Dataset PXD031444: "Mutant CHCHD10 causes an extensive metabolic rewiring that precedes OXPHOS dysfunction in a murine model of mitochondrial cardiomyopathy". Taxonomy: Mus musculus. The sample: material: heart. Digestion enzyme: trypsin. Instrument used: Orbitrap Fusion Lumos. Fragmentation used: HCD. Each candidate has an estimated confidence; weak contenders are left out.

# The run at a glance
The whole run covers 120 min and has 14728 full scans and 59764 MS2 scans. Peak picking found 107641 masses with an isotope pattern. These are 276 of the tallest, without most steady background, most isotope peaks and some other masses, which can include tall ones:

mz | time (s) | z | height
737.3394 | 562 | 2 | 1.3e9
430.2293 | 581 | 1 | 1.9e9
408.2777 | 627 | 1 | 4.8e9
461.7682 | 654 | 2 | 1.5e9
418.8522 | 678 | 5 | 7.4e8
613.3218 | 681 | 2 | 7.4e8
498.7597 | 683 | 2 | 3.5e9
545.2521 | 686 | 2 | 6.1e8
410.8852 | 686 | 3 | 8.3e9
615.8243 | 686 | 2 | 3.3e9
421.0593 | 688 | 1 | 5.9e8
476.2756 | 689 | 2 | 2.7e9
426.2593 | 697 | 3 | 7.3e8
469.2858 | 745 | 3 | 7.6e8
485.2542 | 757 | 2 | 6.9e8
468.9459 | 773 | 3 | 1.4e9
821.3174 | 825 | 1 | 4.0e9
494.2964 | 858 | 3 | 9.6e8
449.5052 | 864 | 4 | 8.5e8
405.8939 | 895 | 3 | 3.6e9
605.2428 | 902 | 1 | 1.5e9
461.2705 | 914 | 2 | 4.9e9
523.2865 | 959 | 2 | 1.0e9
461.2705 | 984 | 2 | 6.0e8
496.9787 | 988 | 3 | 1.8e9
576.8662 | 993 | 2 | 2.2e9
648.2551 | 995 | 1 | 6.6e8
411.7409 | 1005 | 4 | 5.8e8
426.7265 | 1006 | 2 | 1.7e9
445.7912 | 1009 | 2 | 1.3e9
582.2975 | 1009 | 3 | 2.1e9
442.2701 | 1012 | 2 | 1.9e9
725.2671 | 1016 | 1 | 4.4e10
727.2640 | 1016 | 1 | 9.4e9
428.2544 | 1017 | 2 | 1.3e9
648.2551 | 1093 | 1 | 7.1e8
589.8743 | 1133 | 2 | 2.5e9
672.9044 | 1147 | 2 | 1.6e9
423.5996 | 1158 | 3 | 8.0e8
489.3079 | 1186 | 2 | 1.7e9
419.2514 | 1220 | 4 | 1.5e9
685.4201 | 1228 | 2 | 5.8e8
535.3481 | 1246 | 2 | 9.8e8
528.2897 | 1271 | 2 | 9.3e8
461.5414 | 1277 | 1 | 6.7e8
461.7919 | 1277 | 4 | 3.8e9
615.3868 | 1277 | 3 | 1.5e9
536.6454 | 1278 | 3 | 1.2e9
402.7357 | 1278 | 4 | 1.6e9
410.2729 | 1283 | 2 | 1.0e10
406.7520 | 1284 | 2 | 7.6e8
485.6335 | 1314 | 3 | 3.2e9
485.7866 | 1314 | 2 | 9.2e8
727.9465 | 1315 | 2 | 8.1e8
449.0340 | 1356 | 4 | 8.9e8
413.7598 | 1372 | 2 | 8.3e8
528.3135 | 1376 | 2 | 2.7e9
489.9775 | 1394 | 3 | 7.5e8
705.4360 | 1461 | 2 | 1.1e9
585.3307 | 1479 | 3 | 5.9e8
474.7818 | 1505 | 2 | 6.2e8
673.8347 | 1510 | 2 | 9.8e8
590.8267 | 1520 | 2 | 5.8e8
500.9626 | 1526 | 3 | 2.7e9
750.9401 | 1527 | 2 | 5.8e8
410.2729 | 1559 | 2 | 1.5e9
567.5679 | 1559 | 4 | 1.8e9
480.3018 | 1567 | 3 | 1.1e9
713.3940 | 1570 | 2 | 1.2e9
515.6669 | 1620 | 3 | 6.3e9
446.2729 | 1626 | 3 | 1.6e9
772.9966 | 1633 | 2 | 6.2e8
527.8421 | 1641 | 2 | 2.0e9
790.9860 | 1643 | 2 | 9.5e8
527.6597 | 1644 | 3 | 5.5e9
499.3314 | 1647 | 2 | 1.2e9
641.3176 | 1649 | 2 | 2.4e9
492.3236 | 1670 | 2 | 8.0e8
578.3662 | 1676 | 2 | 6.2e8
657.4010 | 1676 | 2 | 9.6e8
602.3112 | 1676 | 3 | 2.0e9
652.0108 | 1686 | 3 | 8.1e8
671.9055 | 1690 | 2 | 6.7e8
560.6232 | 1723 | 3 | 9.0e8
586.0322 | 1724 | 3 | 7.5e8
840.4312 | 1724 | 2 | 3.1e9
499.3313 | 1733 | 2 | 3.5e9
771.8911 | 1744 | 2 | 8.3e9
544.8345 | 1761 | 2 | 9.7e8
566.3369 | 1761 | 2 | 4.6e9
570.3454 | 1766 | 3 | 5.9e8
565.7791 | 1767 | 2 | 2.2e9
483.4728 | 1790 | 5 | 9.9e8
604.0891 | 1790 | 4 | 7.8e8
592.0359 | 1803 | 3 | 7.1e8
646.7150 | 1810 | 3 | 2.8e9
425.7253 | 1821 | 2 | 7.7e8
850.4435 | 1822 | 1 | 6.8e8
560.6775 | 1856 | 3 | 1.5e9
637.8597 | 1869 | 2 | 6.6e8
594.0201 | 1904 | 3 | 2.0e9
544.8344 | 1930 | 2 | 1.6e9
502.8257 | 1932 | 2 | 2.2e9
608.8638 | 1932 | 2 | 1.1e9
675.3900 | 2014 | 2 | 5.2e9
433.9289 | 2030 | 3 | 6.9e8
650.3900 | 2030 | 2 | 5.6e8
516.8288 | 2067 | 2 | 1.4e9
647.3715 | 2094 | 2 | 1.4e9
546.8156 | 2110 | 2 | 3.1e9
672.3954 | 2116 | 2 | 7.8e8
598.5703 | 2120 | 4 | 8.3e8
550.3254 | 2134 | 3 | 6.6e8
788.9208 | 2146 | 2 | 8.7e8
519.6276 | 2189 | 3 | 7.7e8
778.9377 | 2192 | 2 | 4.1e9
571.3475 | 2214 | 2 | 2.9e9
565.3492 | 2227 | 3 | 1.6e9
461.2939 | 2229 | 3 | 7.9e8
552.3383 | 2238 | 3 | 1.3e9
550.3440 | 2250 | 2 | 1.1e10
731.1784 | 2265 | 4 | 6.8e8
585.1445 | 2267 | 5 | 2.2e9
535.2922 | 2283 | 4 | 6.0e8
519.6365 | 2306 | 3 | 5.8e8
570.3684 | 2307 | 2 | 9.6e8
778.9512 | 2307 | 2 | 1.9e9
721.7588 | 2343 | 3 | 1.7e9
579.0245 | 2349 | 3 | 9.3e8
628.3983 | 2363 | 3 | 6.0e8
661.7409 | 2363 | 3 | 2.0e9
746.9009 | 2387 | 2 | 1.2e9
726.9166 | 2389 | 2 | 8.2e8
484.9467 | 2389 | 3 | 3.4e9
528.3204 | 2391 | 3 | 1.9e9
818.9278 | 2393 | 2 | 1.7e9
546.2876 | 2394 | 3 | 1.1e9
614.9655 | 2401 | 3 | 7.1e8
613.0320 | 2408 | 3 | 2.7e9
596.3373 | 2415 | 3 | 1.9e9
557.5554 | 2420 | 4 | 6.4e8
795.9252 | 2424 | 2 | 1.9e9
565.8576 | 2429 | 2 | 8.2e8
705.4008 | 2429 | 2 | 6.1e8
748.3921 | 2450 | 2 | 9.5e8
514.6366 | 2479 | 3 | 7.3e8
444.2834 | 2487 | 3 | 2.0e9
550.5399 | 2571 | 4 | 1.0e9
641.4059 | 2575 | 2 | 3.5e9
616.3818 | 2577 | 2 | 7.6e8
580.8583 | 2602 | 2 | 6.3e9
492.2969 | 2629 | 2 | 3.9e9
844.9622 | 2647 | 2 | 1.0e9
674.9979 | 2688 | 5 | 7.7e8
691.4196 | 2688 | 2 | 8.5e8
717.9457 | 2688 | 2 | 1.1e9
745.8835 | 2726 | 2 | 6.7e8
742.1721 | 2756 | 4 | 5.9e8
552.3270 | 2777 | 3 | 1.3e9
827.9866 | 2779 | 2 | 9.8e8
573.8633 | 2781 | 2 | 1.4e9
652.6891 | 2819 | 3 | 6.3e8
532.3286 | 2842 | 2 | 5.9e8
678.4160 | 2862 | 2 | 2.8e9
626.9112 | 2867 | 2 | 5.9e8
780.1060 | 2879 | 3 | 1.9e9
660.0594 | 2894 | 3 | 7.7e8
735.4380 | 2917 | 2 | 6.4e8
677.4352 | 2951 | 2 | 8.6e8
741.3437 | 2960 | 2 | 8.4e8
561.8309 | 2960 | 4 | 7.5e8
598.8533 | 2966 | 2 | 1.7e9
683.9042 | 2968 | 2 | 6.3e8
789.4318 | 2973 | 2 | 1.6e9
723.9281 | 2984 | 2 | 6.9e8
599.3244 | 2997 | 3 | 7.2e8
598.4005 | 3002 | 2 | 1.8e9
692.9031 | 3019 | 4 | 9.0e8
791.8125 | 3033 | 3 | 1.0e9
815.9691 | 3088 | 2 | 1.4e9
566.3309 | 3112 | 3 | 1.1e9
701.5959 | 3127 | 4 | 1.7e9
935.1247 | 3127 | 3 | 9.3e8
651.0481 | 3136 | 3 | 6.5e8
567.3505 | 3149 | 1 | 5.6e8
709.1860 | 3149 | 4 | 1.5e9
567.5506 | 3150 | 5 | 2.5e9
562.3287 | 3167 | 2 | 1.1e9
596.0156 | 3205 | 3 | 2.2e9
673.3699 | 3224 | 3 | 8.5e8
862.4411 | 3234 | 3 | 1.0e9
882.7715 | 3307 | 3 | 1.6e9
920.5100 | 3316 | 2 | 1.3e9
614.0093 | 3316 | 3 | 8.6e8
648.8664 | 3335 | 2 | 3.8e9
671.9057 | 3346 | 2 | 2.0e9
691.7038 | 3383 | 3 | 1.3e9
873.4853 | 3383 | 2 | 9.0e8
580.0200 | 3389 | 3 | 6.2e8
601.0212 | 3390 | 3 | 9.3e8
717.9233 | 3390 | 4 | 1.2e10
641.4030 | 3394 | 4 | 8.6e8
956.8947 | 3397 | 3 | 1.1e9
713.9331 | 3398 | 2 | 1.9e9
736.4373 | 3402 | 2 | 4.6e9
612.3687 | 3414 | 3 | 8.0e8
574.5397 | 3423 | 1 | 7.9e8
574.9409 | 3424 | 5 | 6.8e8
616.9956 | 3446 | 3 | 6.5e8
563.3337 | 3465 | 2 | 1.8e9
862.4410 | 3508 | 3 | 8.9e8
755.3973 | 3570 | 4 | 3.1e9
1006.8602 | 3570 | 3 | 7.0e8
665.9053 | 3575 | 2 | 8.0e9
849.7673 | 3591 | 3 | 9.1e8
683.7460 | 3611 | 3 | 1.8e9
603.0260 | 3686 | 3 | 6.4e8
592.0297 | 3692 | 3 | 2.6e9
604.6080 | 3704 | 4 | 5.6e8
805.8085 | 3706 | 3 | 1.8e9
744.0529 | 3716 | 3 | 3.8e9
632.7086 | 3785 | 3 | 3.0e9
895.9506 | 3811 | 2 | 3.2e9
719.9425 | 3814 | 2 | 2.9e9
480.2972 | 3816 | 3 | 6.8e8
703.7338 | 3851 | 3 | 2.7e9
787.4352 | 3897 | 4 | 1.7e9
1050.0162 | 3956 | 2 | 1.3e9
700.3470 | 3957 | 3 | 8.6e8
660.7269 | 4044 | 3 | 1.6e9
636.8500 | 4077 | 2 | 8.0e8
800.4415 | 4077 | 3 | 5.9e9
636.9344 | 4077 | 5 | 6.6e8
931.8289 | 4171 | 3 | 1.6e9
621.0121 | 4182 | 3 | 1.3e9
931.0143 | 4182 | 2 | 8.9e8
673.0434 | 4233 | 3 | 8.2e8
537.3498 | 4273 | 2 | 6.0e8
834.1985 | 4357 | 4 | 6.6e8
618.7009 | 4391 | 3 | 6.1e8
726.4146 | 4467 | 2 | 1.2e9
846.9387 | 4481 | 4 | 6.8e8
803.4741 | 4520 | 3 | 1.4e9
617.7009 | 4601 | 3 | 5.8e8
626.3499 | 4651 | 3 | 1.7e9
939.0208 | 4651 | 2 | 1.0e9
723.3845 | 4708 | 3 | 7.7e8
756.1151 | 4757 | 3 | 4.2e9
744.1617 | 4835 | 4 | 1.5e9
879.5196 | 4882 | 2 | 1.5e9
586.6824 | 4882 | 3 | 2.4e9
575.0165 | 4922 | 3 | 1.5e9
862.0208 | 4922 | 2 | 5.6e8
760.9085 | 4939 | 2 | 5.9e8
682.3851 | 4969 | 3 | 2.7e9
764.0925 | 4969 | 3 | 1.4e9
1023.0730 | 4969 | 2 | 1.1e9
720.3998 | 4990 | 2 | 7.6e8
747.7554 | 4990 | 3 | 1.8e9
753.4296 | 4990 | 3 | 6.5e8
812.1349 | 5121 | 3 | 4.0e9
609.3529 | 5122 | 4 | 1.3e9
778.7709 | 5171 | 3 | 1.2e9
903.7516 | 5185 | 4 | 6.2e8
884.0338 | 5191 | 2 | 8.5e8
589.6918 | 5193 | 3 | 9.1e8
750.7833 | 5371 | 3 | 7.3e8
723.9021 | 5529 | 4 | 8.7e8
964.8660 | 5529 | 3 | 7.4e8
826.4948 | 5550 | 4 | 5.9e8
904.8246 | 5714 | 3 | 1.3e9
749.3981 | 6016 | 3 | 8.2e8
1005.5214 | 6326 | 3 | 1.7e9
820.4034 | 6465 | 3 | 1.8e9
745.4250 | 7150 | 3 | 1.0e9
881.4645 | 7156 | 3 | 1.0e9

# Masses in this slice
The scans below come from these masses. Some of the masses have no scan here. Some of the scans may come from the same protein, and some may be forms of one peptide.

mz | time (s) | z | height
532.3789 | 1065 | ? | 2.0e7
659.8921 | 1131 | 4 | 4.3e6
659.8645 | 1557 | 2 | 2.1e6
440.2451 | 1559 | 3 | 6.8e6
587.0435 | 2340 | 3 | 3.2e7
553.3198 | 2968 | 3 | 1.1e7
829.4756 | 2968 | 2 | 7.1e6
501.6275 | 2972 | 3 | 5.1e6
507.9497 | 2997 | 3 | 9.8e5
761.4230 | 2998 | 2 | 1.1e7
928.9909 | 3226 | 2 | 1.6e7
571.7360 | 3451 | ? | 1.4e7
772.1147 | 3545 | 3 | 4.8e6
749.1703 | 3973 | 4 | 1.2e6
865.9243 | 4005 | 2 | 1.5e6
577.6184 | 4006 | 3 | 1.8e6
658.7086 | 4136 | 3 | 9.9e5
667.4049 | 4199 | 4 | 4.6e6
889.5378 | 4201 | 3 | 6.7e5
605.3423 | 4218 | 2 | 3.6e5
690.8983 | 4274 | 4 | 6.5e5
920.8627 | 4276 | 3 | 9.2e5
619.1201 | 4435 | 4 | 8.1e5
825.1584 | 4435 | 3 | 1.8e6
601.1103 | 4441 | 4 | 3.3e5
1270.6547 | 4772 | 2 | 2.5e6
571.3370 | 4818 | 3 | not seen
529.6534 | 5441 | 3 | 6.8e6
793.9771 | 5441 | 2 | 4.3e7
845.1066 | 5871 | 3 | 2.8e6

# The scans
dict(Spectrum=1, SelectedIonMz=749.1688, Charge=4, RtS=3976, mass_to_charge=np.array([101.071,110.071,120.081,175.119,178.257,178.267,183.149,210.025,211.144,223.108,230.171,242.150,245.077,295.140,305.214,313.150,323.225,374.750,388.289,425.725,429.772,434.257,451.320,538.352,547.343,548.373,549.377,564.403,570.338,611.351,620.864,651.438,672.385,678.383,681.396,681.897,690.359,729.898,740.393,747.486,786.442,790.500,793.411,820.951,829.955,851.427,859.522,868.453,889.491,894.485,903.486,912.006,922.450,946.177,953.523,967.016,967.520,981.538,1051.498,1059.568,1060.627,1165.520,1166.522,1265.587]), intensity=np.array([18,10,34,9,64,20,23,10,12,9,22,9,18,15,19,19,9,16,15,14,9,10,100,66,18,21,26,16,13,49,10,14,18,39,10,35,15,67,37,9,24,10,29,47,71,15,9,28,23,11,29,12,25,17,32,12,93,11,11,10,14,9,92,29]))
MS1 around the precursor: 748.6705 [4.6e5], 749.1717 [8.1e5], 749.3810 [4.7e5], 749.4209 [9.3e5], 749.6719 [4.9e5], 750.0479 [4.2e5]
Shortlist:
1. (+304.21)-AISSEGARPAVDLSFQPSQPLSK(+304.21) [0.99]
From: Tuberin (Tsc2, Q61037)
Fragment matches:
y1 +K(+304.21)	451.320
y2 +S	538.352
y3 +L	651.438
y4^2 +P	374.750
y7 +PSQ	1060.627
b11^2	672.385
b12^2 +D	729.898
b13^2 +L	786.442
b14^2 +S	829.955
b15^2 +F	903.486
b16^2 +Q	967.520
b18^2 +PS	1059.568
y5-NH3	859.522
y5-H2O^2	429.772
b14-H2O^2	820.951
b15-H2O^2	894.485
a3	548.373
internal PL-CO	183.149
internal PL	211.144
internal QPS-H2O	295.140
internal QPS	313.150
Imm-Q	101.071
Imm-F	120.081
cleaved tag	305.214
Looks chimeric with: (+304.21)-ELMDEEDVLQEC(+57.02)K(+304.21), charge 3, m/z 749.38; its peaks: b2 547.343, y2 611.351, b3 678.383, y3 740.393, b4 793.411, y4 868.453, b5 922.450, y5 981.538, b6 1051.498, b7 1166.522, b8 1265.587

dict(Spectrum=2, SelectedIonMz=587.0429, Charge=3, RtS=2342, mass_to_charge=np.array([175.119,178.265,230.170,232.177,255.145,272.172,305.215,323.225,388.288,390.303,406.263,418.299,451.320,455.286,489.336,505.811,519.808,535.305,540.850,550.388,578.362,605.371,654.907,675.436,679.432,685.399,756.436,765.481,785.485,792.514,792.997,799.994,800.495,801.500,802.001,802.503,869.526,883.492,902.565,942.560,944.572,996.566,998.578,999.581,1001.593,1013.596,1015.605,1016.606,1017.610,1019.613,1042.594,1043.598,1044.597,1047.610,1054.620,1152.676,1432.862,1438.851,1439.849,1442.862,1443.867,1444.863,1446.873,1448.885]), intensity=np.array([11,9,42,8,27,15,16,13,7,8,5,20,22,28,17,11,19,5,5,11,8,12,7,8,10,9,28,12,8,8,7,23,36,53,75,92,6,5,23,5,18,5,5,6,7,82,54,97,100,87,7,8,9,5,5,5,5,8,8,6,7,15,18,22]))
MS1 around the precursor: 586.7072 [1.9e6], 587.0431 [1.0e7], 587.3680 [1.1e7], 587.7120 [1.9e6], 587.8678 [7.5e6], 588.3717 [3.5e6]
Shortlist:
1. (+304.21)-TEK(+304.21)IEVK(+304.21) [0.90]
From: Large ribosomal subunit protein mL39 (Mrpl39, Q9JKF7)
Fragment matches:
y1 +K(+304.21)	451.320
y2 +V	550.388
y3 +E	679.432
y4 +I	792.514
b1 +(+304.21)-T	406.263
b2 +E	535.305
b4^2 +K(+304.21)I	540.850
b5^2 +E	605.371
b6^2 +V	654.907
cleaved tag	305.215
Looks chimeric with: (+304.21)-LAVSQVPR, charge 2, m/z 587.37; its peaks: y1 175.119, y2 272.172, b2 489.336, b4 675.436, y6 685.399, y7 756.436, b6 902.565

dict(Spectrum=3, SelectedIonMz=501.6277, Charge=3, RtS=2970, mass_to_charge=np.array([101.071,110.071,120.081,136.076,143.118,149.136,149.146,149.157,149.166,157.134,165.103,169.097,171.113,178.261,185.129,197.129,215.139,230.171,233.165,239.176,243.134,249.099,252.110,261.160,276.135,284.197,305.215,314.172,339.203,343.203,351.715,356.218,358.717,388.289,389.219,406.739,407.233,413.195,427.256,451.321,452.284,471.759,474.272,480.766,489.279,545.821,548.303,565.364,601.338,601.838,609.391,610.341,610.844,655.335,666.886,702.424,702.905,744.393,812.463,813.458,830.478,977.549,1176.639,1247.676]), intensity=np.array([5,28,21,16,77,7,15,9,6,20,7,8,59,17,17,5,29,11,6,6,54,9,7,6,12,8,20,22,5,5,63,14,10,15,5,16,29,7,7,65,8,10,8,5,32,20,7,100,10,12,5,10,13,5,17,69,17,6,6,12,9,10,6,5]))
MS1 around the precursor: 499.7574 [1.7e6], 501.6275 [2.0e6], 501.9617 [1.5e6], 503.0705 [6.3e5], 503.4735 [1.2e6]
Shortlist:
1. VALEIFQHNK(+304.21) [0.99]
From: Large ribosomal subunit protein mL39 (Mrpl39, Q9JKF7)
Fragment matches:
y1 +K(+304.21)	451.321
y2 +N	565.364
y3 +H	702.424
y3^2	351.715
y4 +Q	830.478
y5 +F	977.549
y5^2	489.279
y6^2 +I	545.821
y7^2 +E	610.341
y8^2 +L	666.886
b2 +VA	171.113
b3 +L	284.197
y3-NH3^2	343.203
y4-NH3	813.458
y4-NH3^2	407.233
y5-NH3^2	480.766
y7-H2O^2	601.338
a2	143.118
internal AL-CO	157.134
internal AL	185.129
internal LE-CO	215.139
internal IF-CO	233.165
internal LE	243.134
internal HN	252.110
internal IF	261.160
internal FQ	276.135
internal ALE	314.172
internal LEI	356.218
internal IFQ	389.219
internal FQH	413.195
internal ALEI	427.256
Imm-Q	101.071
Imm-H	110.071
Imm-F	120.081
cleaved tag	305.215
y7-H2O^2 M+1	601.838
y7^2 M+1	610.844

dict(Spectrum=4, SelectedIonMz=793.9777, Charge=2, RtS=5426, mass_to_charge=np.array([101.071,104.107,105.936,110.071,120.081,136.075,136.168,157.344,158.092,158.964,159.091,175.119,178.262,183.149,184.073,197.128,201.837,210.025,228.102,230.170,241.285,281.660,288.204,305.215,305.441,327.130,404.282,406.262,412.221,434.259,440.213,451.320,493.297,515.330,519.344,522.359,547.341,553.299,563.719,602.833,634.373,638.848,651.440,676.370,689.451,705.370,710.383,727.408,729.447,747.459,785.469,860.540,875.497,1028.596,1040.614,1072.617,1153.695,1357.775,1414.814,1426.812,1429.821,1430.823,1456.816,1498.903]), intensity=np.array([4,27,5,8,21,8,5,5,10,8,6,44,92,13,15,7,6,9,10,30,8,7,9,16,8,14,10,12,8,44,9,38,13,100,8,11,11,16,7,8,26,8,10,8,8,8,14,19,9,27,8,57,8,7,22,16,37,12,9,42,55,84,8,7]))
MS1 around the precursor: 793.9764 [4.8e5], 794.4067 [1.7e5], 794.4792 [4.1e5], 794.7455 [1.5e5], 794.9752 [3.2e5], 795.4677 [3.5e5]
Shortlist:
1. (+304.21)-EISLLPDNLLR [0.99]
From: [Pyruvate dehydrogenase (acetyl-transferring)] kinase isozyme 1, mitochondrial (Pdk1, Q8BFP9)
Fragment matches:
y1 +R	175.119
y2 +L	288.204
y4 +NL	515.330
y6 +PD	727.408
y9 +SLL	1040.614
y10 +I	1153.695
b1 +(+304.21)-E	434.259
b2 +I	547.341
b3 +S	634.373
b4 +L	747.459
b5 +L	860.540
b7 +PD	1072.617
y1-NH3	158.092
y6-NH3	710.383
b4-H2O	729.447
a1	406.262
a2	519.344
prec-NH3^2	785.469
internal PDN	327.130
internal LPDN	440.213
internal PDNLL	553.299
cleaved tag	305.215

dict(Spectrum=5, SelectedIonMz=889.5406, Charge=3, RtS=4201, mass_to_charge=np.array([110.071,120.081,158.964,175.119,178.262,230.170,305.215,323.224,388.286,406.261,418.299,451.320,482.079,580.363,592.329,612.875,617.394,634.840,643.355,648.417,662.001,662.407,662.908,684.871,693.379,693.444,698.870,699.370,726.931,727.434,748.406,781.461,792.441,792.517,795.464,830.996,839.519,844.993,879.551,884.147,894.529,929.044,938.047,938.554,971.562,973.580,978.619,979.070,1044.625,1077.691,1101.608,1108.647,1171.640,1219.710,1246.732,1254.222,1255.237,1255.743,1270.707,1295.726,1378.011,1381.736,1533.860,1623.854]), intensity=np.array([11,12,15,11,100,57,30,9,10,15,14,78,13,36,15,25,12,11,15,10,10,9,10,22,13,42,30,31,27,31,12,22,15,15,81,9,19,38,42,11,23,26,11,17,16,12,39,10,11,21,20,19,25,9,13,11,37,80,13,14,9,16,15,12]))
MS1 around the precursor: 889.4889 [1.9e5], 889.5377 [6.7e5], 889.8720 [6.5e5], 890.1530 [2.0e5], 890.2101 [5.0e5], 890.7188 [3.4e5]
Shortlist:
1. (+304.21)-TGETVK(+304.21)VEHVVSVLEK(+304.21) [0.99]
From: UDP-glucose:glycoprotein glucosyltransferase 1 (Uggt1, Q6P5E4)
Fragment matches:
y1 +K(+304.21)	451.320
y2 +E	580.363
y3 +L	693.444
y4 +V	792.517
y5 +S	879.551
y6 +V	978.619
y7 +V	1077.691
b1 +(+304.21)-T	406.261
b3 +GE	592.329
b4 +T	693.379
b5 +V	792.441
b6^2 +K(+304.21)	612.875
b7^2 +V	662.407
b8^2 +E	726.931
b9^2 +H	795.464
b10^2 +V	844.993
b11^2 +V	894.529
b12^2 +S	938.047
b15^2 +VLE	1108.647
b12-H2O^2	929.044
b13-NH3^2	979.070
Imm-H	110.071
cleaved tag	305.215
b7^2 M+1	662.908
b8^2 M+1	727.434
b12^2 M+1	938.554

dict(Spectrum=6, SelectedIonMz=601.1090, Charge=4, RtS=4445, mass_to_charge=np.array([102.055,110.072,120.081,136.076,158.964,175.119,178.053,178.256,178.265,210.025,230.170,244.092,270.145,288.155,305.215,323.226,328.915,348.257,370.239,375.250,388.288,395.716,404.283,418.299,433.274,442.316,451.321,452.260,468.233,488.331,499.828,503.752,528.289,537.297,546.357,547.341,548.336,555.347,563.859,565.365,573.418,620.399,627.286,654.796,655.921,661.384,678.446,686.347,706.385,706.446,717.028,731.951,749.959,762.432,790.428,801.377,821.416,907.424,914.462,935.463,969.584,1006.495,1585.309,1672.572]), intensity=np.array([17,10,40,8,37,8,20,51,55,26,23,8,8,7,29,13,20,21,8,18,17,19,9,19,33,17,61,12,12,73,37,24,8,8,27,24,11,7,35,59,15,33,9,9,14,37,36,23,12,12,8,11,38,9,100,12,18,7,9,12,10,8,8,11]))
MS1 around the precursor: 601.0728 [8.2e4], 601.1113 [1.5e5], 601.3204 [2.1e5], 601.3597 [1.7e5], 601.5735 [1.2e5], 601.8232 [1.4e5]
Shortlist:
1. (+304.21)-LENELSTALQDK(+304.21)K(+304.21) [0.99]
From: Nuclear mitotic apparatus protein 1 (Numa1, E9Q7G0)
Fragment matches:
y1 +K(+304.21)	451.321
y2^2 +K(+304.21)	442.316
y3^2 +D	499.828
y4^2 +Q	563.859
y5^2 +L	620.399
y6^2 +A	655.921
y7^2 +T	706.446
y8^2 +S	749.959
b1 +(+304.21)-L	418.299
b2 +E	547.341
b3 +N	661.384
b4 +E	790.428
y4-NH3^2	555.347
a4	762.432
Imm-E	102.055
cleaved tag	305.215

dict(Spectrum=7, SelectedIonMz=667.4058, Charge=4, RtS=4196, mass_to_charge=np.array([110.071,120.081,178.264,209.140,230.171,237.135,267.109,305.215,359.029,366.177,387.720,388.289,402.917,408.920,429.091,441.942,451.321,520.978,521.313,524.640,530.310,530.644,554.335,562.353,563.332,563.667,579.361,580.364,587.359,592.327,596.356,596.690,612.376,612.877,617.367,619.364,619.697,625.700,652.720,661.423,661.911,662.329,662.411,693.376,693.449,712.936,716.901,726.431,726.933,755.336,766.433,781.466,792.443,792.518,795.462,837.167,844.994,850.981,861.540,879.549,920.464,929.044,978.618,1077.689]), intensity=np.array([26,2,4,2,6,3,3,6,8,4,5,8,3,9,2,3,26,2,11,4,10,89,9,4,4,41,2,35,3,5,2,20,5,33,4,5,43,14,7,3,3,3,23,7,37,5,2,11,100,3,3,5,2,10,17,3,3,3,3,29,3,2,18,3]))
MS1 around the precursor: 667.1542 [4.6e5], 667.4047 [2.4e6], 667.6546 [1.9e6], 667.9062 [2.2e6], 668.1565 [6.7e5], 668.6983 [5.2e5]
The same neutral mass as scan 5, in a different charge state and at about the same time. Recurring here: scan 5's b10^2, y1, y2, y3, y4, y5, y6 and y7.
Shortlist:
1. (+304.21)-TGETVK(+304.21)VEHVVSVLEK(+304.21) [0.99]
From: UDP-glucose:glycoprotein glucosyltransferase 1 (Uggt1, Q6P5E4)
Fragment matches:
y1 +K(+304.21)	451.321
y2 +E	580.364
y3 +L	693.449
y4 +V	792.518
y5 +S	879.549
y6 +V	978.618
y7 +V	1077.689
b3 +(+304.21)-TGE	592.327
b4 +T	693.376
b5 +V	792.443
b6^2 +K(+304.21)	612.877
b7^2 +V	662.411
b8^2 +E	726.933
b9^2 +H	795.462
b9^3	530.644
b10^2 +V	844.994
b10^3	563.667
b11^3 +V	596.690
b12^3 +S	625.700
y2-H2O	562.353
y2-NH3	563.332
y5-H2O	861.540
b12-H2O^2	929.044
internal HV-CO	209.140
internal HV	237.135
internal EH	267.109
internal VEH	366.177
internal K(+304.21)VE	661.423
Imm-H	110.071
cleaved tag	305.215

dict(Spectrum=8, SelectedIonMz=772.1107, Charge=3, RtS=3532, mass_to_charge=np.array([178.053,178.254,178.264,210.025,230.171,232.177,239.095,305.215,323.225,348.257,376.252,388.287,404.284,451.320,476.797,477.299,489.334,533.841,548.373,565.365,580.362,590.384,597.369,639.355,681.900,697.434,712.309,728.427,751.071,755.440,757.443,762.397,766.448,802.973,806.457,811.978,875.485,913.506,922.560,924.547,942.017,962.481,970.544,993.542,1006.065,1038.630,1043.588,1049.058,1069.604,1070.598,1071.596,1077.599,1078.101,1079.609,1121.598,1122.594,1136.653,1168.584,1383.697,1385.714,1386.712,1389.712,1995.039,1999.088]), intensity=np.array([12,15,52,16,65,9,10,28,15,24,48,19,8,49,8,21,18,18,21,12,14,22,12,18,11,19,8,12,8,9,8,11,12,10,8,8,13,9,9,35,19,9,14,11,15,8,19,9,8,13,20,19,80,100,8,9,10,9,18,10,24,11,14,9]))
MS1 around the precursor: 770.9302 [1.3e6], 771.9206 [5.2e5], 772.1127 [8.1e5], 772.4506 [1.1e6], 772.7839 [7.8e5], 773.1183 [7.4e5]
Shortlist:
1. (+304.21)-ALSTESVERLPVYNK(+304.21) [0.90]
From: [Pyruvate dehydrogenase (acetyl-transferring)] kinase isozyme 1, mitochondrial (Pdk1, Q8BFP9)
Fragment matches:
y1 +K(+304.21)	451.320
y2 +N	565.365
y3 +Y	728.427
y5 +PV	924.547
y7^2 +RL	597.369
y13^2	913.506
b1 +(+304.21)-A	376.252
b2 +L	489.334
b5 +STE	806.457
b8 +SVE	1121.598
b9^2 +R	639.355
b13^2	875.485
a1	348.257
a3	548.373
cleaved tag	305.215
b8 M+1	1122.594

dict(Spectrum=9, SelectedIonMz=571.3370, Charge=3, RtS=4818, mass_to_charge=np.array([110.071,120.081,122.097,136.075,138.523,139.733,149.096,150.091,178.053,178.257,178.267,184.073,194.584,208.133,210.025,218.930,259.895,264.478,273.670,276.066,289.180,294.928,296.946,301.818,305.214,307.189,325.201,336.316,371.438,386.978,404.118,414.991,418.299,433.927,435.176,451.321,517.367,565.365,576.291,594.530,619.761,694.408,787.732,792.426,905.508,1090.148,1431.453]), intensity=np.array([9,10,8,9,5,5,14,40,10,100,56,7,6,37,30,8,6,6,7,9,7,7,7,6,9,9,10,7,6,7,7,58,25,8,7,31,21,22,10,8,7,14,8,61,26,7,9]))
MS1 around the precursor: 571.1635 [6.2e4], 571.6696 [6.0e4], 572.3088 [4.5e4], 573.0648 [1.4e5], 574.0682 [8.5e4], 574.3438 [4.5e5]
Shortlist:
1. (+304.21)-IVC(+57.02)DLIENK(+304.21) [0.99]
From: Unconventional myosin-If (Myo1f, P70248)
Fragment matches:
y1 +K(+304.21)	451.321
y2 +N	565.365
y3 +E	694.408
b1 +(+304.21)-I	418.299
b2 +V	517.367
b4 +C(+57.02)D	792.426
b5 +L	905.508
cleaved tag	305.214

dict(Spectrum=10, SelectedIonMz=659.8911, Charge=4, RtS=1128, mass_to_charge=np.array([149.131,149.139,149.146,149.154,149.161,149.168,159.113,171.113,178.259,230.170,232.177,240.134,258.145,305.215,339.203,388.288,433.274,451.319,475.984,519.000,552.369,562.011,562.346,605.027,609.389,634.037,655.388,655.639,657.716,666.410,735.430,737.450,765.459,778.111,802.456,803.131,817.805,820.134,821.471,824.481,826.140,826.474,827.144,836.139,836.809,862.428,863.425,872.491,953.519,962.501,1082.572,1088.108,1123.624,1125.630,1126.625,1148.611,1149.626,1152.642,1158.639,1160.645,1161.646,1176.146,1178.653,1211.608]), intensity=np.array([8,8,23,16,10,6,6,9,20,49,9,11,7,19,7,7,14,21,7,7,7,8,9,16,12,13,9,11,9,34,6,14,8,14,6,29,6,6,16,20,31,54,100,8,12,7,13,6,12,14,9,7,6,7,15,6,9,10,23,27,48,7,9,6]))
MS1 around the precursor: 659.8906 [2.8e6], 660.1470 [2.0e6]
Shortlist:
1. (+304.21)-QQK(+304.21)K(+304.21)EEESAGGTK(+304.21) [0.99]
From: NEDD8-conjugating enzyme Ubc12 (Ube2m, P61082)
Fragment matches:
y1 +K(+304.21)	451.319
y2 +T	552.369
y3 +G	609.389
y4 +G	666.410
y5 +A	737.450
y6 +S	824.481
y7 +E	953.519
y8 +E	1082.572
y9 +E	1211.608
y12^3 +QK(+304.21)K(+304.21)	735.430
b1 +(+304.21)-Q	433.274
b4^3 +QK(+304.21)K(+304.21)	475.984
b5^3 +E	519.000
b6^3 +E	562.011
b7^3 +E	605.027
b8^3 +S	634.037
b9^3 +A	657.716
prec-H2O^4	655.388
prec-NH3^4	655.639
cleaved tag	305.215
b6^3 M+1	562.346

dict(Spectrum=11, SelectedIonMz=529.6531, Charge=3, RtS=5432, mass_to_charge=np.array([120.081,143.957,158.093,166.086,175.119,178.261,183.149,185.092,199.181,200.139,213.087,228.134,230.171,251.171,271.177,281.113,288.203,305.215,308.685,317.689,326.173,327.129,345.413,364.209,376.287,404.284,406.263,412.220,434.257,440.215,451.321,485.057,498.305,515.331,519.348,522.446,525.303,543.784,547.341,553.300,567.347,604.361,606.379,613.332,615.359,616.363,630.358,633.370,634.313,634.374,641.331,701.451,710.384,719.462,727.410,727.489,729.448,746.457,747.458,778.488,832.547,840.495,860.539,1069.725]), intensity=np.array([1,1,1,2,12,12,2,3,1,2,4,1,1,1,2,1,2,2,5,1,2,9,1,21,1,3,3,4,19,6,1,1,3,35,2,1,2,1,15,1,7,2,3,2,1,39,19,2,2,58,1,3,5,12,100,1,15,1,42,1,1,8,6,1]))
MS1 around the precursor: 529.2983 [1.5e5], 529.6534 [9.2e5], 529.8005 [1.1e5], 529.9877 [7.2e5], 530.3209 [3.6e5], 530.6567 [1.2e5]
Same neutral mass as scan 4, at another charge and at about the same time. Shared peaks include that scan's b2, b3, b4, b5, y1, y2, y4 and y6.
Shortlist:
1. (+304.21)-EISLLPDNLLR [0.99]
From: [Pyruvate dehydrogenase (acetyl-transferring)] kinase isozyme 1, mitochondrial (Pdk1, Q8BFP9)
Fragment matches:
y1 +R	175.119
y2 +L	288.203
y4 +NL	515.331
y5 +D	630.358
y6 +P	727.410
y6^2	364.209
y7 +L	840.495
b1 +(+304.21)-E	434.257
b2 +I	547.341
b3 +S	634.374
b4 +L	747.458
b5 +L	860.539
y1-NH3	158.093
y2-NH3	271.177
y4-NH3	498.305
y5-NH3	613.332
y6-NH3	710.384
b3-H2O	616.363
b4-H2O	729.448
a1	406.263
a2	519.348
a3	606.379
a4	719.462
a5	832.547
internal PD-CO	185.092
internal NL-CO	200.139
internal PD	213.087
internal NL	228.134
internal LPD	326.173
internal PDN	327.129
internal LPDN	440.215
internal PDNLL	553.300
cleaved tag	305.215

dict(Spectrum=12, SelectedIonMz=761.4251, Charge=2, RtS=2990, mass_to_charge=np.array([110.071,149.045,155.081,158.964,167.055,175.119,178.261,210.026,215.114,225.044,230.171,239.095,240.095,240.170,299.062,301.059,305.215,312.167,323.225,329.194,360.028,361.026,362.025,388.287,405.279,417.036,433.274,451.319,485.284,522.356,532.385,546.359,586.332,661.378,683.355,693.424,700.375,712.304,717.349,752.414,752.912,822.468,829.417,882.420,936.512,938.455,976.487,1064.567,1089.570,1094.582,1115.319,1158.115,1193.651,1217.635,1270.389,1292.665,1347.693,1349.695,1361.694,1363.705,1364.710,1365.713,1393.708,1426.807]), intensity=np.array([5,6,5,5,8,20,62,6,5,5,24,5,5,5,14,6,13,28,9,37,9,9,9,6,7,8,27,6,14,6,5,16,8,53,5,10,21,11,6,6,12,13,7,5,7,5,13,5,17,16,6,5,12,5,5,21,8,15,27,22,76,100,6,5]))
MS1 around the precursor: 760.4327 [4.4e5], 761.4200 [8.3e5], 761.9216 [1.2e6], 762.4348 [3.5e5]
Shortlist:
1. (+304.21)-QLFENTGVPGR [0.99]
From: Complement component C8 gamma chain (C8g, Q8VCG4)
Fragment matches:
y1 +R	175.119
y3 +PG	329.194
y5 +GV	485.284
y6 +T	586.332
y7 +N	700.375
y8 +E	829.417
y9 +F	976.487
y10 +L	1089.570
b1 +(+304.21)-Q	433.274
b2 +L	546.359
b3 +F	693.424
b4 +E	822.468
b5 +N	936.512
b7 +TG	1094.582
b8 +V	1193.651
y2-NH3	215.114
y3-NH3	312.167
y7-NH3	683.355
a1	405.279
prec-H2O^2	752.414
prec-NH3^2	752.912
cleaved tag	305.215

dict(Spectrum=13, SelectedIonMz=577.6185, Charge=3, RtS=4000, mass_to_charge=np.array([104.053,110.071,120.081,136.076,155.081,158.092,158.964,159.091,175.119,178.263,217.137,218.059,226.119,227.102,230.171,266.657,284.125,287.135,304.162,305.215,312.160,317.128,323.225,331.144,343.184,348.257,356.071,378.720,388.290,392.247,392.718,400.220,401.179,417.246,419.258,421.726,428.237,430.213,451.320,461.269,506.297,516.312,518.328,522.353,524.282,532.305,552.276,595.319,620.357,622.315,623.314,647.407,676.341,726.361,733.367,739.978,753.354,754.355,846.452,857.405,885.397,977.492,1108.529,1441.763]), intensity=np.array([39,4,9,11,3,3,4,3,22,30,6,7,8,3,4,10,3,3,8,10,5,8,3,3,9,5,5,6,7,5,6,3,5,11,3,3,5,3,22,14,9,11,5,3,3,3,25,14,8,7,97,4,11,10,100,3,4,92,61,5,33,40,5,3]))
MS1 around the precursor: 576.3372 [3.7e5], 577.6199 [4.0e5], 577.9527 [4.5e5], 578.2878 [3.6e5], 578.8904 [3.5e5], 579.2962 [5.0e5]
Shortlist:
1. (+304.21)-SC(+57.02)AMMLGC(+57.02)VIER [0.99]
From: Large ribosomal subunit protein mL39 (Mrpl39, Q9JKF7)
Fragment matches:
y1 +R	175.119
y2 +E	304.162
y3 +I	417.246
y4 +V	516.312
y5 +C(+57.02)	676.341
y6 +G	733.367
y7 +L	846.452
y8 +M	977.492
y9 +M	1108.529
b1 +(+304.21)-S	392.247
b2 +C(+57.02)	552.276
b3 +A	623.314
b4 +M	754.355
b5 +M	885.397
y1-NH3	158.092
y2-NH3	287.135
y3-NH3	400.220
a2	524.282
a3	595.319
a4	726.361
a5	857.405
internal GC(+57.02)	218.059
internal GC(+57.02)V	317.128
internal LGC(+57.02)	331.144
internal LGC(+57.02)V	430.213
Imm-M	104.053
cleaved tag	305.215

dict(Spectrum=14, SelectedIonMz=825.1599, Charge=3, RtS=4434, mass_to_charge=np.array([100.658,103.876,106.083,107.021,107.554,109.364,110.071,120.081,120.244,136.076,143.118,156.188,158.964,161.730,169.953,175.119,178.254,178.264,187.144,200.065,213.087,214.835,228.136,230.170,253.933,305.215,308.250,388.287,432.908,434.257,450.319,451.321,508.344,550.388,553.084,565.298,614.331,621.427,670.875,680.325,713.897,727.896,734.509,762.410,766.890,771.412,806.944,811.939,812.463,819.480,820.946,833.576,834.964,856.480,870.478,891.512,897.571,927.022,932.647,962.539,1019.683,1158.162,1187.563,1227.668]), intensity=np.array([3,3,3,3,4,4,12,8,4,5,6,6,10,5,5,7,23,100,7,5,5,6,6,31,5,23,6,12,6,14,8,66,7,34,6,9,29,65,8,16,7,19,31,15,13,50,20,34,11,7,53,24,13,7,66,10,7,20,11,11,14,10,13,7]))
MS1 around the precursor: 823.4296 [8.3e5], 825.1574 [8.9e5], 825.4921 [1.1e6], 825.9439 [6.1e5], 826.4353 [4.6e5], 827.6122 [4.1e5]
Shortlist:
1. (+304.21)-EMDK(+304.21)DLNSVVIAVK(+304.21) [0.99]
From: Phosphofurin acidic cluster sorting protein 1 (Pacs1, Q8K212)
Fragment matches:
y1 +K(+304.21)	451.321
y2 +V	550.388
y3 +A	621.427
y4 +I	734.509
y5 +V	833.576
y6 +V	932.647
y7 +S	1019.683
y11^2	897.571
b1 +(+304.21)-E	434.257
b2 +M	565.298
b3 +D	680.325
b5^2 +K(+304.21)D	614.331
b6^2 +L	670.875
b7^2 +N	727.896
b8^2 +S	771.412
b9^2 +V	820.946
b10^2 +V	870.478
b11^2 +I	927.022
b12^2 +A	962.539
b8-H2O^2	762.410
b9-H2O^2	811.939
prec-NH3^3	819.480
internal LN	228.136
cleaved tag	305.215

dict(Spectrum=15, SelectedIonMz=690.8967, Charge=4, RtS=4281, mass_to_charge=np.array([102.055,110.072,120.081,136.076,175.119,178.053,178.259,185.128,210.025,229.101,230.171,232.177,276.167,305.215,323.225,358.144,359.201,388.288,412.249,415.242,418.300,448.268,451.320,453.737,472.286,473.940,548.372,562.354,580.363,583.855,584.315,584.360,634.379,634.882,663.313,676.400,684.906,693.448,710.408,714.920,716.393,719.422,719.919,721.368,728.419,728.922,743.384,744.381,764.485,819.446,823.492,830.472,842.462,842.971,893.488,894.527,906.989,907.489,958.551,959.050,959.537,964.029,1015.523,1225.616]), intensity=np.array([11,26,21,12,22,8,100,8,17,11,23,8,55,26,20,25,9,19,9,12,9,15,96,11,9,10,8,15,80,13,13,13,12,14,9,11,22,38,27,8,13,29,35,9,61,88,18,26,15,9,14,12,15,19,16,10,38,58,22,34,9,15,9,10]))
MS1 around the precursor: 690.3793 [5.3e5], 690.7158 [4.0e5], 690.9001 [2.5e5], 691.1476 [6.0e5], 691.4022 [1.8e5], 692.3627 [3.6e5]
Shortlist:
1. (+304.21)-GSLGK(+304.21)DTTSPMELAALEK(+304.21) [0.99]
From: Phosphofurin acidic cluster sorting protein 1 (Pacs1, Q8K212)
Fragment matches:
y1 +K(+304.21)	451.320
y2 +E	580.363
y3 +L	693.448
y4 +A	764.485
b3 +(+304.21)-GSL	562.354
b6^2 +GK(+304.21)D	583.855
b7^2 +T	634.379
b8^2 +T	684.906
b9^2 +S	728.419
b11^2 +PM	842.462
b12^2 +E	906.989
internal PME	358.144
Imm-E	102.055
cleaved tag	305.215
b6^2 M+1	584.360
b7^2 M+1	634.882
b9^2 M+1	728.922
b11^2 M+1	842.971
b12^2 M+1	907.489

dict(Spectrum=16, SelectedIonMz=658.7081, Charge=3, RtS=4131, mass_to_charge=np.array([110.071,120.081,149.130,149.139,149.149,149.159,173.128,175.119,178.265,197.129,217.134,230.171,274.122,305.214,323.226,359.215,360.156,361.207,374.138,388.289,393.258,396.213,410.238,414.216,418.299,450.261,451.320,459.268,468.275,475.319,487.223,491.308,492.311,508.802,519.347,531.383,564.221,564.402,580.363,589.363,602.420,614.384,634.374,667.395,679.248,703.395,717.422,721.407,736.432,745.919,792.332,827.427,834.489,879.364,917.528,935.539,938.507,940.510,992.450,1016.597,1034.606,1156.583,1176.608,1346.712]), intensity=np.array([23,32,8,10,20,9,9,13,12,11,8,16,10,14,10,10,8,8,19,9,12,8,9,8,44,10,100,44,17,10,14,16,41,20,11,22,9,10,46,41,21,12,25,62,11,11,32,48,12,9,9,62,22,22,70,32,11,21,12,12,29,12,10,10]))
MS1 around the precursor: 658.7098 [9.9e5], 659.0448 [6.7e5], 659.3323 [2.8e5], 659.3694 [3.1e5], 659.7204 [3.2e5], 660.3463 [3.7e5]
Shortlist:
1. (+304.21)-ITN(+0.98)SLTVLC(+57.02)SEK(+304.21) [0.99]
From: Eukaryotic translation initiation factor 3 subunit J-A (Eif3j1, Q3UGC7) (or a close relative)
Fragment matches:
y1 +K(+304.21)	451.320
y2 +E	580.363
y3 +S	667.395
y4 +C(+57.02)	827.427
y4^2	414.216
y5 +L	940.510
b1 +(+304.21)-I	418.299
b2 +T	519.347
b3 +N(+0.98)	634.374
b4 +S	721.407
b5 +L	834.489
b6 +T	935.539
b7 +V	1034.606
b4-H2O	703.395
b6-H2O	917.528
b7-H2O	1016.597
internal LC(+57.02)	274.122
cleaved tag	305.214

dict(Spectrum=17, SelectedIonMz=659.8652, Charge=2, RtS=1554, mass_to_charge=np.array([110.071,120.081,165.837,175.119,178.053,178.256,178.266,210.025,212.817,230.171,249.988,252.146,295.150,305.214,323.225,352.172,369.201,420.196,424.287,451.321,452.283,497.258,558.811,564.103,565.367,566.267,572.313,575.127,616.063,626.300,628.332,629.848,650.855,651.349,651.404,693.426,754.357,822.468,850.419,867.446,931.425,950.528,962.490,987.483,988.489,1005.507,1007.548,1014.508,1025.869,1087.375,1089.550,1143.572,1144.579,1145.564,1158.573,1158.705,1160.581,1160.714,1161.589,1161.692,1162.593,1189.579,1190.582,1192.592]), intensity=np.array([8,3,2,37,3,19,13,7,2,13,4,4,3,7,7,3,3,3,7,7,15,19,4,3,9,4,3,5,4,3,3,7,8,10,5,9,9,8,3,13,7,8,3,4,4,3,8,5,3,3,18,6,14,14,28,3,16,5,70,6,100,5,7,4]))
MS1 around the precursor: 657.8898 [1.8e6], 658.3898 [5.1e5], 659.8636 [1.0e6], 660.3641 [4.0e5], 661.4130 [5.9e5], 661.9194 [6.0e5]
Shortlist:
1. (+304.21)-FLQEQGHR [0.99]
From: Complement component C8 gamma chain (C8g, Q8VCG4)
Fragment matches:
y1 +R	175.119
y3 +GH	369.201
y4 +Q	497.258
y5 +E	626.300
y6 +Q	754.357
y7 +L	867.446
b1 +(+304.21)-F	452.283
b2 +L	565.367
b3 +Q	693.426
b4 +E	822.468
b5 +Q	950.528
b6 +G	1007.548
y2-NH3	295.150
y3-NH3	352.172
y7-NH3	850.419
a1	424.287
prec-H2O^2	650.855
prec-NH3^2	651.349
Imm-H	110.071
Imm-F	120.081
cleaved tag	305.214

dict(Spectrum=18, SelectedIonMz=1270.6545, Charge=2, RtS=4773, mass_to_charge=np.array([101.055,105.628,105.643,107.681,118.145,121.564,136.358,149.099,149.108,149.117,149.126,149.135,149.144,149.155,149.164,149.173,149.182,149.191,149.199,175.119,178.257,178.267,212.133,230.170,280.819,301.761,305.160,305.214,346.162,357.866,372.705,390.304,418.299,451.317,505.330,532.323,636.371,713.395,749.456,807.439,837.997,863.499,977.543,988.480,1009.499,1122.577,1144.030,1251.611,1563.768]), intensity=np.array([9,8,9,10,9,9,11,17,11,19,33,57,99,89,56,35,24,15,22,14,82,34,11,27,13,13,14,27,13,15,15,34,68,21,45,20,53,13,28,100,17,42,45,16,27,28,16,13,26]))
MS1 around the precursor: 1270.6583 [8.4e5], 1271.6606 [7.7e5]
Shortlist:
1. (+304.21)-ISMINNPSQEISDSSTPIFR [0.99]
From: UDP-glucose:glycoprotein glucosyltransferase 1 (Uggt1, Q6P5E4)
Fragment matches:
y1 +R	175.119
y4 +PIF	532.323
y7 +SST	807.439
y9 +SD	1009.499
y10 +I	1122.577
y11 +E	1251.611
y14 +PSQ	1563.768
b1 +(+304.21)-I	418.299
b2 +S	505.330
b3 +M	636.371
b4 +I	749.456
b5 +N	863.499
b6 +N	977.543
y2-NH3	305.160
a1	390.304
cleaved tag	305.214

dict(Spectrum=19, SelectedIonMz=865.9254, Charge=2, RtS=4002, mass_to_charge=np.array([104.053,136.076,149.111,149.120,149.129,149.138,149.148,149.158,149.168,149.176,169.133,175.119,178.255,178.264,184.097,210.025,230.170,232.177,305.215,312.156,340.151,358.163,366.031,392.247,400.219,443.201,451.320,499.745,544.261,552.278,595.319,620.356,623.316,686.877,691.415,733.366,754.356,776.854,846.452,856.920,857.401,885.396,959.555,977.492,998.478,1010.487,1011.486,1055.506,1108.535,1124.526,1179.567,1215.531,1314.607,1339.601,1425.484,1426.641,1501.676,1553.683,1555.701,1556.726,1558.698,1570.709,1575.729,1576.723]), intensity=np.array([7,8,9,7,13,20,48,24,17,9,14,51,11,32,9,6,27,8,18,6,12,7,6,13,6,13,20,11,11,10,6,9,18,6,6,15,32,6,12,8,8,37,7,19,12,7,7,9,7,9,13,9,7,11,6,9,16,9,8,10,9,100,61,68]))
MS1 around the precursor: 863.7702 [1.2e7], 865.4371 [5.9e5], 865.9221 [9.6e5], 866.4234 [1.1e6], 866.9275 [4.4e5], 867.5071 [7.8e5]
Same neutral mass as scan 13, at another charge and at about the same time. Recurring here: scan 13's b3, b4, b5, y1, y6, y7, y8 and y9.
Shortlist:
1. (+304.21)-SC(+57.02)AMMLGC(+57.02)VIER [0.99]
From: Large ribosomal subunit protein mL39 (Mrpl39, Q9JKF7)
Fragment matches:
y1 +R	175.119
y6	733.366
y7 +L	846.452
y8 +M	977.492
y9 +M	1108.535
y10 +A	1179.567
y11 +C(+57.02)	1339.601
b1 +(+304.21)-S	392.247
b2 +C(+57.02)	552.278
b3 +A	623.316
b4 +M	754.356
b5 +M	885.396
b6 +L	998.478
b7 +G	1055.506
b8 +C(+57.02)	1215.531
b9 +V	1314.607
b11 +IE	1556.726
y3-NH3	400.219
a3	595.319
a5	857.401
prec-H2O^2	856.920
Imm-M	104.053
cleaved tag	305.215

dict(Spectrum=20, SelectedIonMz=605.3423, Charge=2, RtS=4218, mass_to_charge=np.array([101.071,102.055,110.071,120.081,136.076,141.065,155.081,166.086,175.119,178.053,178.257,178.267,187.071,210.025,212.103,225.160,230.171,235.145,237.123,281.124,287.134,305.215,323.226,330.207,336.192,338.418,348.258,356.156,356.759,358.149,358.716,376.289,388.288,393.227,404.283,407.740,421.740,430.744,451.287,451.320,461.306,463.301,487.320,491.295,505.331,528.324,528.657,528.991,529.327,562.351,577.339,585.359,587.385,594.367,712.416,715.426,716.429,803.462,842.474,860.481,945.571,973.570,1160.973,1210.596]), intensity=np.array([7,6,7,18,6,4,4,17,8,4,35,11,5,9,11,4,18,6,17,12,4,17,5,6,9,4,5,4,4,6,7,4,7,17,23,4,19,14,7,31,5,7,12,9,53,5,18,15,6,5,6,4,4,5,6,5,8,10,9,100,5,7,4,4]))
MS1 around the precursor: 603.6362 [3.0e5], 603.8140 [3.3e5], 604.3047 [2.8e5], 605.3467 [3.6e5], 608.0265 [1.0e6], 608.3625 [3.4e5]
Shortlist:
1. (+304.21)-VTPGGSGLAF [0.99]
From: Protein LTO1 homolog (Lto1, Q8CH62)
Fragment matches:
y1 +F	166.086
y2 +A	237.123
b1 +(+304.21)-V	404.283
b2 +T	505.331
b5 +PGG	716.429
b6 +S	803.462
b7 +G	860.481
b8 +L	973.570
b2-H2O	487.320
b7-H2O	842.474
a1	376.289
a8	945.571
internal PGG	212.103
internal PGGSG	356.156
Imm-F	120.081
cleaved tag	305.215

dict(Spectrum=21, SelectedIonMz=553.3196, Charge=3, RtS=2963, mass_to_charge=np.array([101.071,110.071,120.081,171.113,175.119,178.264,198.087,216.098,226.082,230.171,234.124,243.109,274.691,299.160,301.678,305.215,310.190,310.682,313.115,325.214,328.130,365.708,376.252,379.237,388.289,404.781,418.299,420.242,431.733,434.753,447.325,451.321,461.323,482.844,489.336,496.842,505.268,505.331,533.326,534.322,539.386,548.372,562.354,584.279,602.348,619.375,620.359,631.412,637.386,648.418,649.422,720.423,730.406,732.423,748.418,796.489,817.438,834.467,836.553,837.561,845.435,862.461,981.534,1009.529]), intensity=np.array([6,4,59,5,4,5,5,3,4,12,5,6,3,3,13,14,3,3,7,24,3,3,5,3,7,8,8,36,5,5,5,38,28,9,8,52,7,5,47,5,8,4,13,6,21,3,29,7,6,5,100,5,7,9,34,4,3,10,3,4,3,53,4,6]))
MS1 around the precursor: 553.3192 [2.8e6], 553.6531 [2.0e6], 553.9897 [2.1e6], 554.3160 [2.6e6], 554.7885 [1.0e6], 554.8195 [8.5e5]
Shortlist:
1. (+304.21)-DISQNFPTK(+304.21) [0.99]
From: UDP-glucose:glycoprotein glucosyltransferase 1 (Uggt1, Q6P5E4)
Fragment matches:
y1 +K(+304.21)	451.321
y3 +PT	649.422
y3^2	325.214
y4 +F	796.489
b1 +(+304.21)-D	420.242
b2 +I	533.326
b3 +S	620.359
b4 +Q	748.418
b5 +N	862.461
b6 +F	1009.529
y3-H2O	631.412
b3-H2O	602.348
b4-H2O	730.406
b5-NH3	845.435
a2	505.331
a4	720.423
a5	834.467
a6	981.534
internal SQ-H2O	198.087
internal SQ	216.098
internal QN	243.109
Imm-Q	101.071
Imm-F	120.081
cleaved tag	305.215

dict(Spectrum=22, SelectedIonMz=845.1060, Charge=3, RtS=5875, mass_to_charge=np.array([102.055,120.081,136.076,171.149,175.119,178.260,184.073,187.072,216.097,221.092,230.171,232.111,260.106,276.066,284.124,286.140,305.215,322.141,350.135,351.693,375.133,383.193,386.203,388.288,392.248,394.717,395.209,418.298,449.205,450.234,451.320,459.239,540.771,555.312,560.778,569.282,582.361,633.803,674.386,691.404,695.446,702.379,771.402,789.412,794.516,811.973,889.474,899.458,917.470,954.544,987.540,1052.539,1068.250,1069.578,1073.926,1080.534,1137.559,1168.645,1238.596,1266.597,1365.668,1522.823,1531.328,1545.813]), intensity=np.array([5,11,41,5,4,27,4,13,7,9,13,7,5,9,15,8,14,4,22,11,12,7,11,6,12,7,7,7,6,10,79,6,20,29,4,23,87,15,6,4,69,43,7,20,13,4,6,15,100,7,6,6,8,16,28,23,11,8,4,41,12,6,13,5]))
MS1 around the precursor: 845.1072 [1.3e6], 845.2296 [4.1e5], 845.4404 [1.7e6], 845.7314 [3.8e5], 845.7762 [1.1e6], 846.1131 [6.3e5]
Shortlist:
1. (+304.21)-SYFSQYGEVVDC(+57.02)VIMK(+304.21) [0.99]
From: DAZ-associated protein 1 (Dazap1, Q9JII5)
Fragment matches:
y1 +K(+304.21)	451.320
y2 +M	582.361
y3 +I	695.446
y4 +V	794.516
y5 +C(+57.02)	954.544
y6 +D	1069.578
y7 +V	1168.645
b1 +(+304.21)-S	392.248
b2 +Y	555.312
b3 +F	702.379
b4 +S	789.412
b5 +Q	917.470
b6 +Y	1080.534
b7 +G	1137.559
b8 +E	1266.597
b9 +V	1365.668
y6-NH3	1052.539
b4-H2O	771.402
b5-H2O	899.458
a3	674.386
a5	889.474
a8	1238.596
internal GE	187.072
internal SQ	216.097
internal YG	221.092
internal C(+57.02)V-CO	232.111
internal C(+57.02)V	260.106
internal DC(+57.02)	276.066
internal GEV	286.140
internal YGE	350.135
internal VDC(+57.02)	375.133
internal YGEV	449.205
Imm-E	102.055
Imm-F	120.081
Imm-Y	136.076
cleaved tag	305.215

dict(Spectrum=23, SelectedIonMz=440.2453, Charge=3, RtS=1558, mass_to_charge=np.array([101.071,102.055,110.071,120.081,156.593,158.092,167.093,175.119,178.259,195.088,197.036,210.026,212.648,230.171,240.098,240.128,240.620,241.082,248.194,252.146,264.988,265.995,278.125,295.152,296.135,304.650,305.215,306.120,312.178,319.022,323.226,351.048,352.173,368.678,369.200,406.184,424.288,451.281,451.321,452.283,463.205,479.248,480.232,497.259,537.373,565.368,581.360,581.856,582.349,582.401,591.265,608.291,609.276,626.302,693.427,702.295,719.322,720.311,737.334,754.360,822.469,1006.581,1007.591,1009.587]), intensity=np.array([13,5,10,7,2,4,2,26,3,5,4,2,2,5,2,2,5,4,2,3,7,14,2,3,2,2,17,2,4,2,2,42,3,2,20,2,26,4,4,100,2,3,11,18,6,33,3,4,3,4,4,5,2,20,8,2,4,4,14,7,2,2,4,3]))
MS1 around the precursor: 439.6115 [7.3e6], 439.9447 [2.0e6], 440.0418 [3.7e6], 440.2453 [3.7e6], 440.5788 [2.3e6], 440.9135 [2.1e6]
Same neutral mass as scan 17, in a different charge state and at about the same time. The peaks in common include scan 17's b2, b3, b4, y1, y3, y4, y5 and y6.
Shortlist:
1. (+304.21)-FLQEQGHR [0.99]
From: Complement component C8 gamma chain (C8g, Q8VCG4)
Fragment matches:
y1 +R	175.119
y2 +H	312.178
y2^2	156.593
y3 +G	369.200
y4 +Q	497.259
y5 +E	626.302
y6 +Q	754.360
b1 +(+304.21)-F	452.283
b2 +L	565.368
b3 +Q	693.427
b4 +E	822.469
y1-NH3	158.092
y2-NH3	295.152
y3-NH3	352.173
y4-H2O	479.248
y4-NH3	480.232
y4-NH3^2	240.620
y5-H2O	608.291
y5-NH3	609.276
y5-H2O^2	304.650
y6-NH3	737.334
y6-H2O^2	368.678
a1	424.288
a2	537.373
internal GH-CO	167.093
internal GH	195.088
Imm-Q	101.071
Imm-E	102.055
Imm-H	110.071
Imm-F	120.081
cleaved tag	305.215

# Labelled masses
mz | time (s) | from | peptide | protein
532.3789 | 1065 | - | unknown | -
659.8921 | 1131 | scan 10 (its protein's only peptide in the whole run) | (+304.21)-QQK(+304.21)K(+304.21)EEESAGGTK(+304.21) | Ube2m (rests on one peptide)
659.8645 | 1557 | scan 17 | (+304.21)-FLQEQGHR | C8g
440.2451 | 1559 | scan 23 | (+304.21)-FLQEQGHR | C8g
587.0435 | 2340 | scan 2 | (+304.21)-TEK(+304.21)IEVK(+304.21) | Mrpl39
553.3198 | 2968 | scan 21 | (+304.21)-DISQNFPTK(+304.21) | Uggt1
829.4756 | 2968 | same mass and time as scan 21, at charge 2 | (+304.21)-DISQNFPTK(+304.21) | Uggt1
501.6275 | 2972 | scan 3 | VALEIFQHNK(+304.21) | Mrpl39
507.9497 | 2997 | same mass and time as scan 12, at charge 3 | (+304.21)-QLFENTGVPGR | C8g
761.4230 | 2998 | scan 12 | (+304.21)-QLFENTGVPGR | C8g
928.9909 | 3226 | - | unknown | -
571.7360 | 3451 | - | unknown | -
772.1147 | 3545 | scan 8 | (+304.21)-ALSTESVERLPVYNK(+304.21) | Pdk1
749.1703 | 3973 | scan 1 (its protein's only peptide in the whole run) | (+304.21)-AISSEGARPAVDLSFQPSQPLSK(+304.21) | Tsc2 (rests on one peptide)
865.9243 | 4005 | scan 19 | (+304.21)-SC(+57.02)AMMLGC(+57.02)VIER | Mrpl39
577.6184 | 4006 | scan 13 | (+304.21)-SC(+57.02)AMMLGC(+57.02)VIER | Mrpl39
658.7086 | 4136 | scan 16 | (+304.21)-ITN(+0.98)SLTVLC(+57.02)SEK(+304.21) | Eif3j1 (or a close relative)
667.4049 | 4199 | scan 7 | (+304.21)-TGETVK(+304.21)VEHVVSVLEK(+304.21) | Uggt1
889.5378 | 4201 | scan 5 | (+304.21)-TGETVK(+304.21)VEHVVSVLEK(+304.21) | Uggt1
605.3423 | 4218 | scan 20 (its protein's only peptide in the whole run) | (+304.21)-VTPGGSGLAF | Lto1 (rests on one peptide)
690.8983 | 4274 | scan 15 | (+304.21)-GSLGK(+304.21)DTTSPMELAALEK(+304.21) | Pacs1
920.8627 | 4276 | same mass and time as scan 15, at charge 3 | (+304.21)-GSLGK(+304.21)DTTSPMELAALEK(+304.21) | Pacs1
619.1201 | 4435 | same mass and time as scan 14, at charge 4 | (+304.21)-EMDK(+304.21)DLNSVVIAVK(+304.21) | Pacs1
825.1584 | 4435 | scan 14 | (+304.21)-EMDK(+304.21)DLNSVVIAVK(+304.21) | Pacs1
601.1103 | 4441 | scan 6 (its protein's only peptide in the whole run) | (+304.21)-LENELSTALQDK(+304.21)K(+304.21) | Numa1 (rests on one peptide)
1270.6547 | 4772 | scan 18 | (+304.21)-ISMINNPSQEISDSSTPIFR | Uggt1
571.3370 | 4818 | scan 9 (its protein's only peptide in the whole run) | (+304.21)-IVC(+57.02)DLIENK(+304.21) | Myo1f (rests on one peptide)
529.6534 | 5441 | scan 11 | (+304.21)-EISLLPDNLLR | Pdk1
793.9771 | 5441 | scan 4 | (+304.21)-EISLLPDNLLR | Pdk1
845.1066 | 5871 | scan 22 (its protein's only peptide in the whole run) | (+304.21)-SYFSQYGEVVDC(+57.02)VIMK(+304.21) | Dazap1 (rests on one peptide)

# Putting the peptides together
- Scans 2, 3, 13 and 19: 3 peptides of Large ribosomal subunit protein mL39 (Mrpl39, Q9JKF7). These scans cover residues 59-65, 142-153 and 222-231 of its 336 residues.
- Scans 4, 8 and 11: 2 peptides of [Pyruvate dehydrogenase (acetyl-transferring)] kinase isozyme 1, mitochondrial (Pdk1, Q8BFP9). These scans cover residues 93-103 and 389-403 of its 434 residues.
- Scans 5, 7, 18 and 21: 3 peptides of UDP-glucose:glycoprotein glucosyltransferase 1 (Uggt1, Q6P5E4). These scans cover residues 348-356, 580-595 and 793-812 of its 1551 residues.
- Scans 12, 17 and 23: 2 peptides of Complement component C8 gamma chain (C8g, Q8VCG4). These scans cover residues 62-69 and 101-111 of its 202 residues.
- Scans 14 and 15: 2 peptides of Phosphofurin acidic cluster sorting protein 1 (Pacs1, Q8K212). These scans cover residues 131-144 and 420-437 of its 961 residues.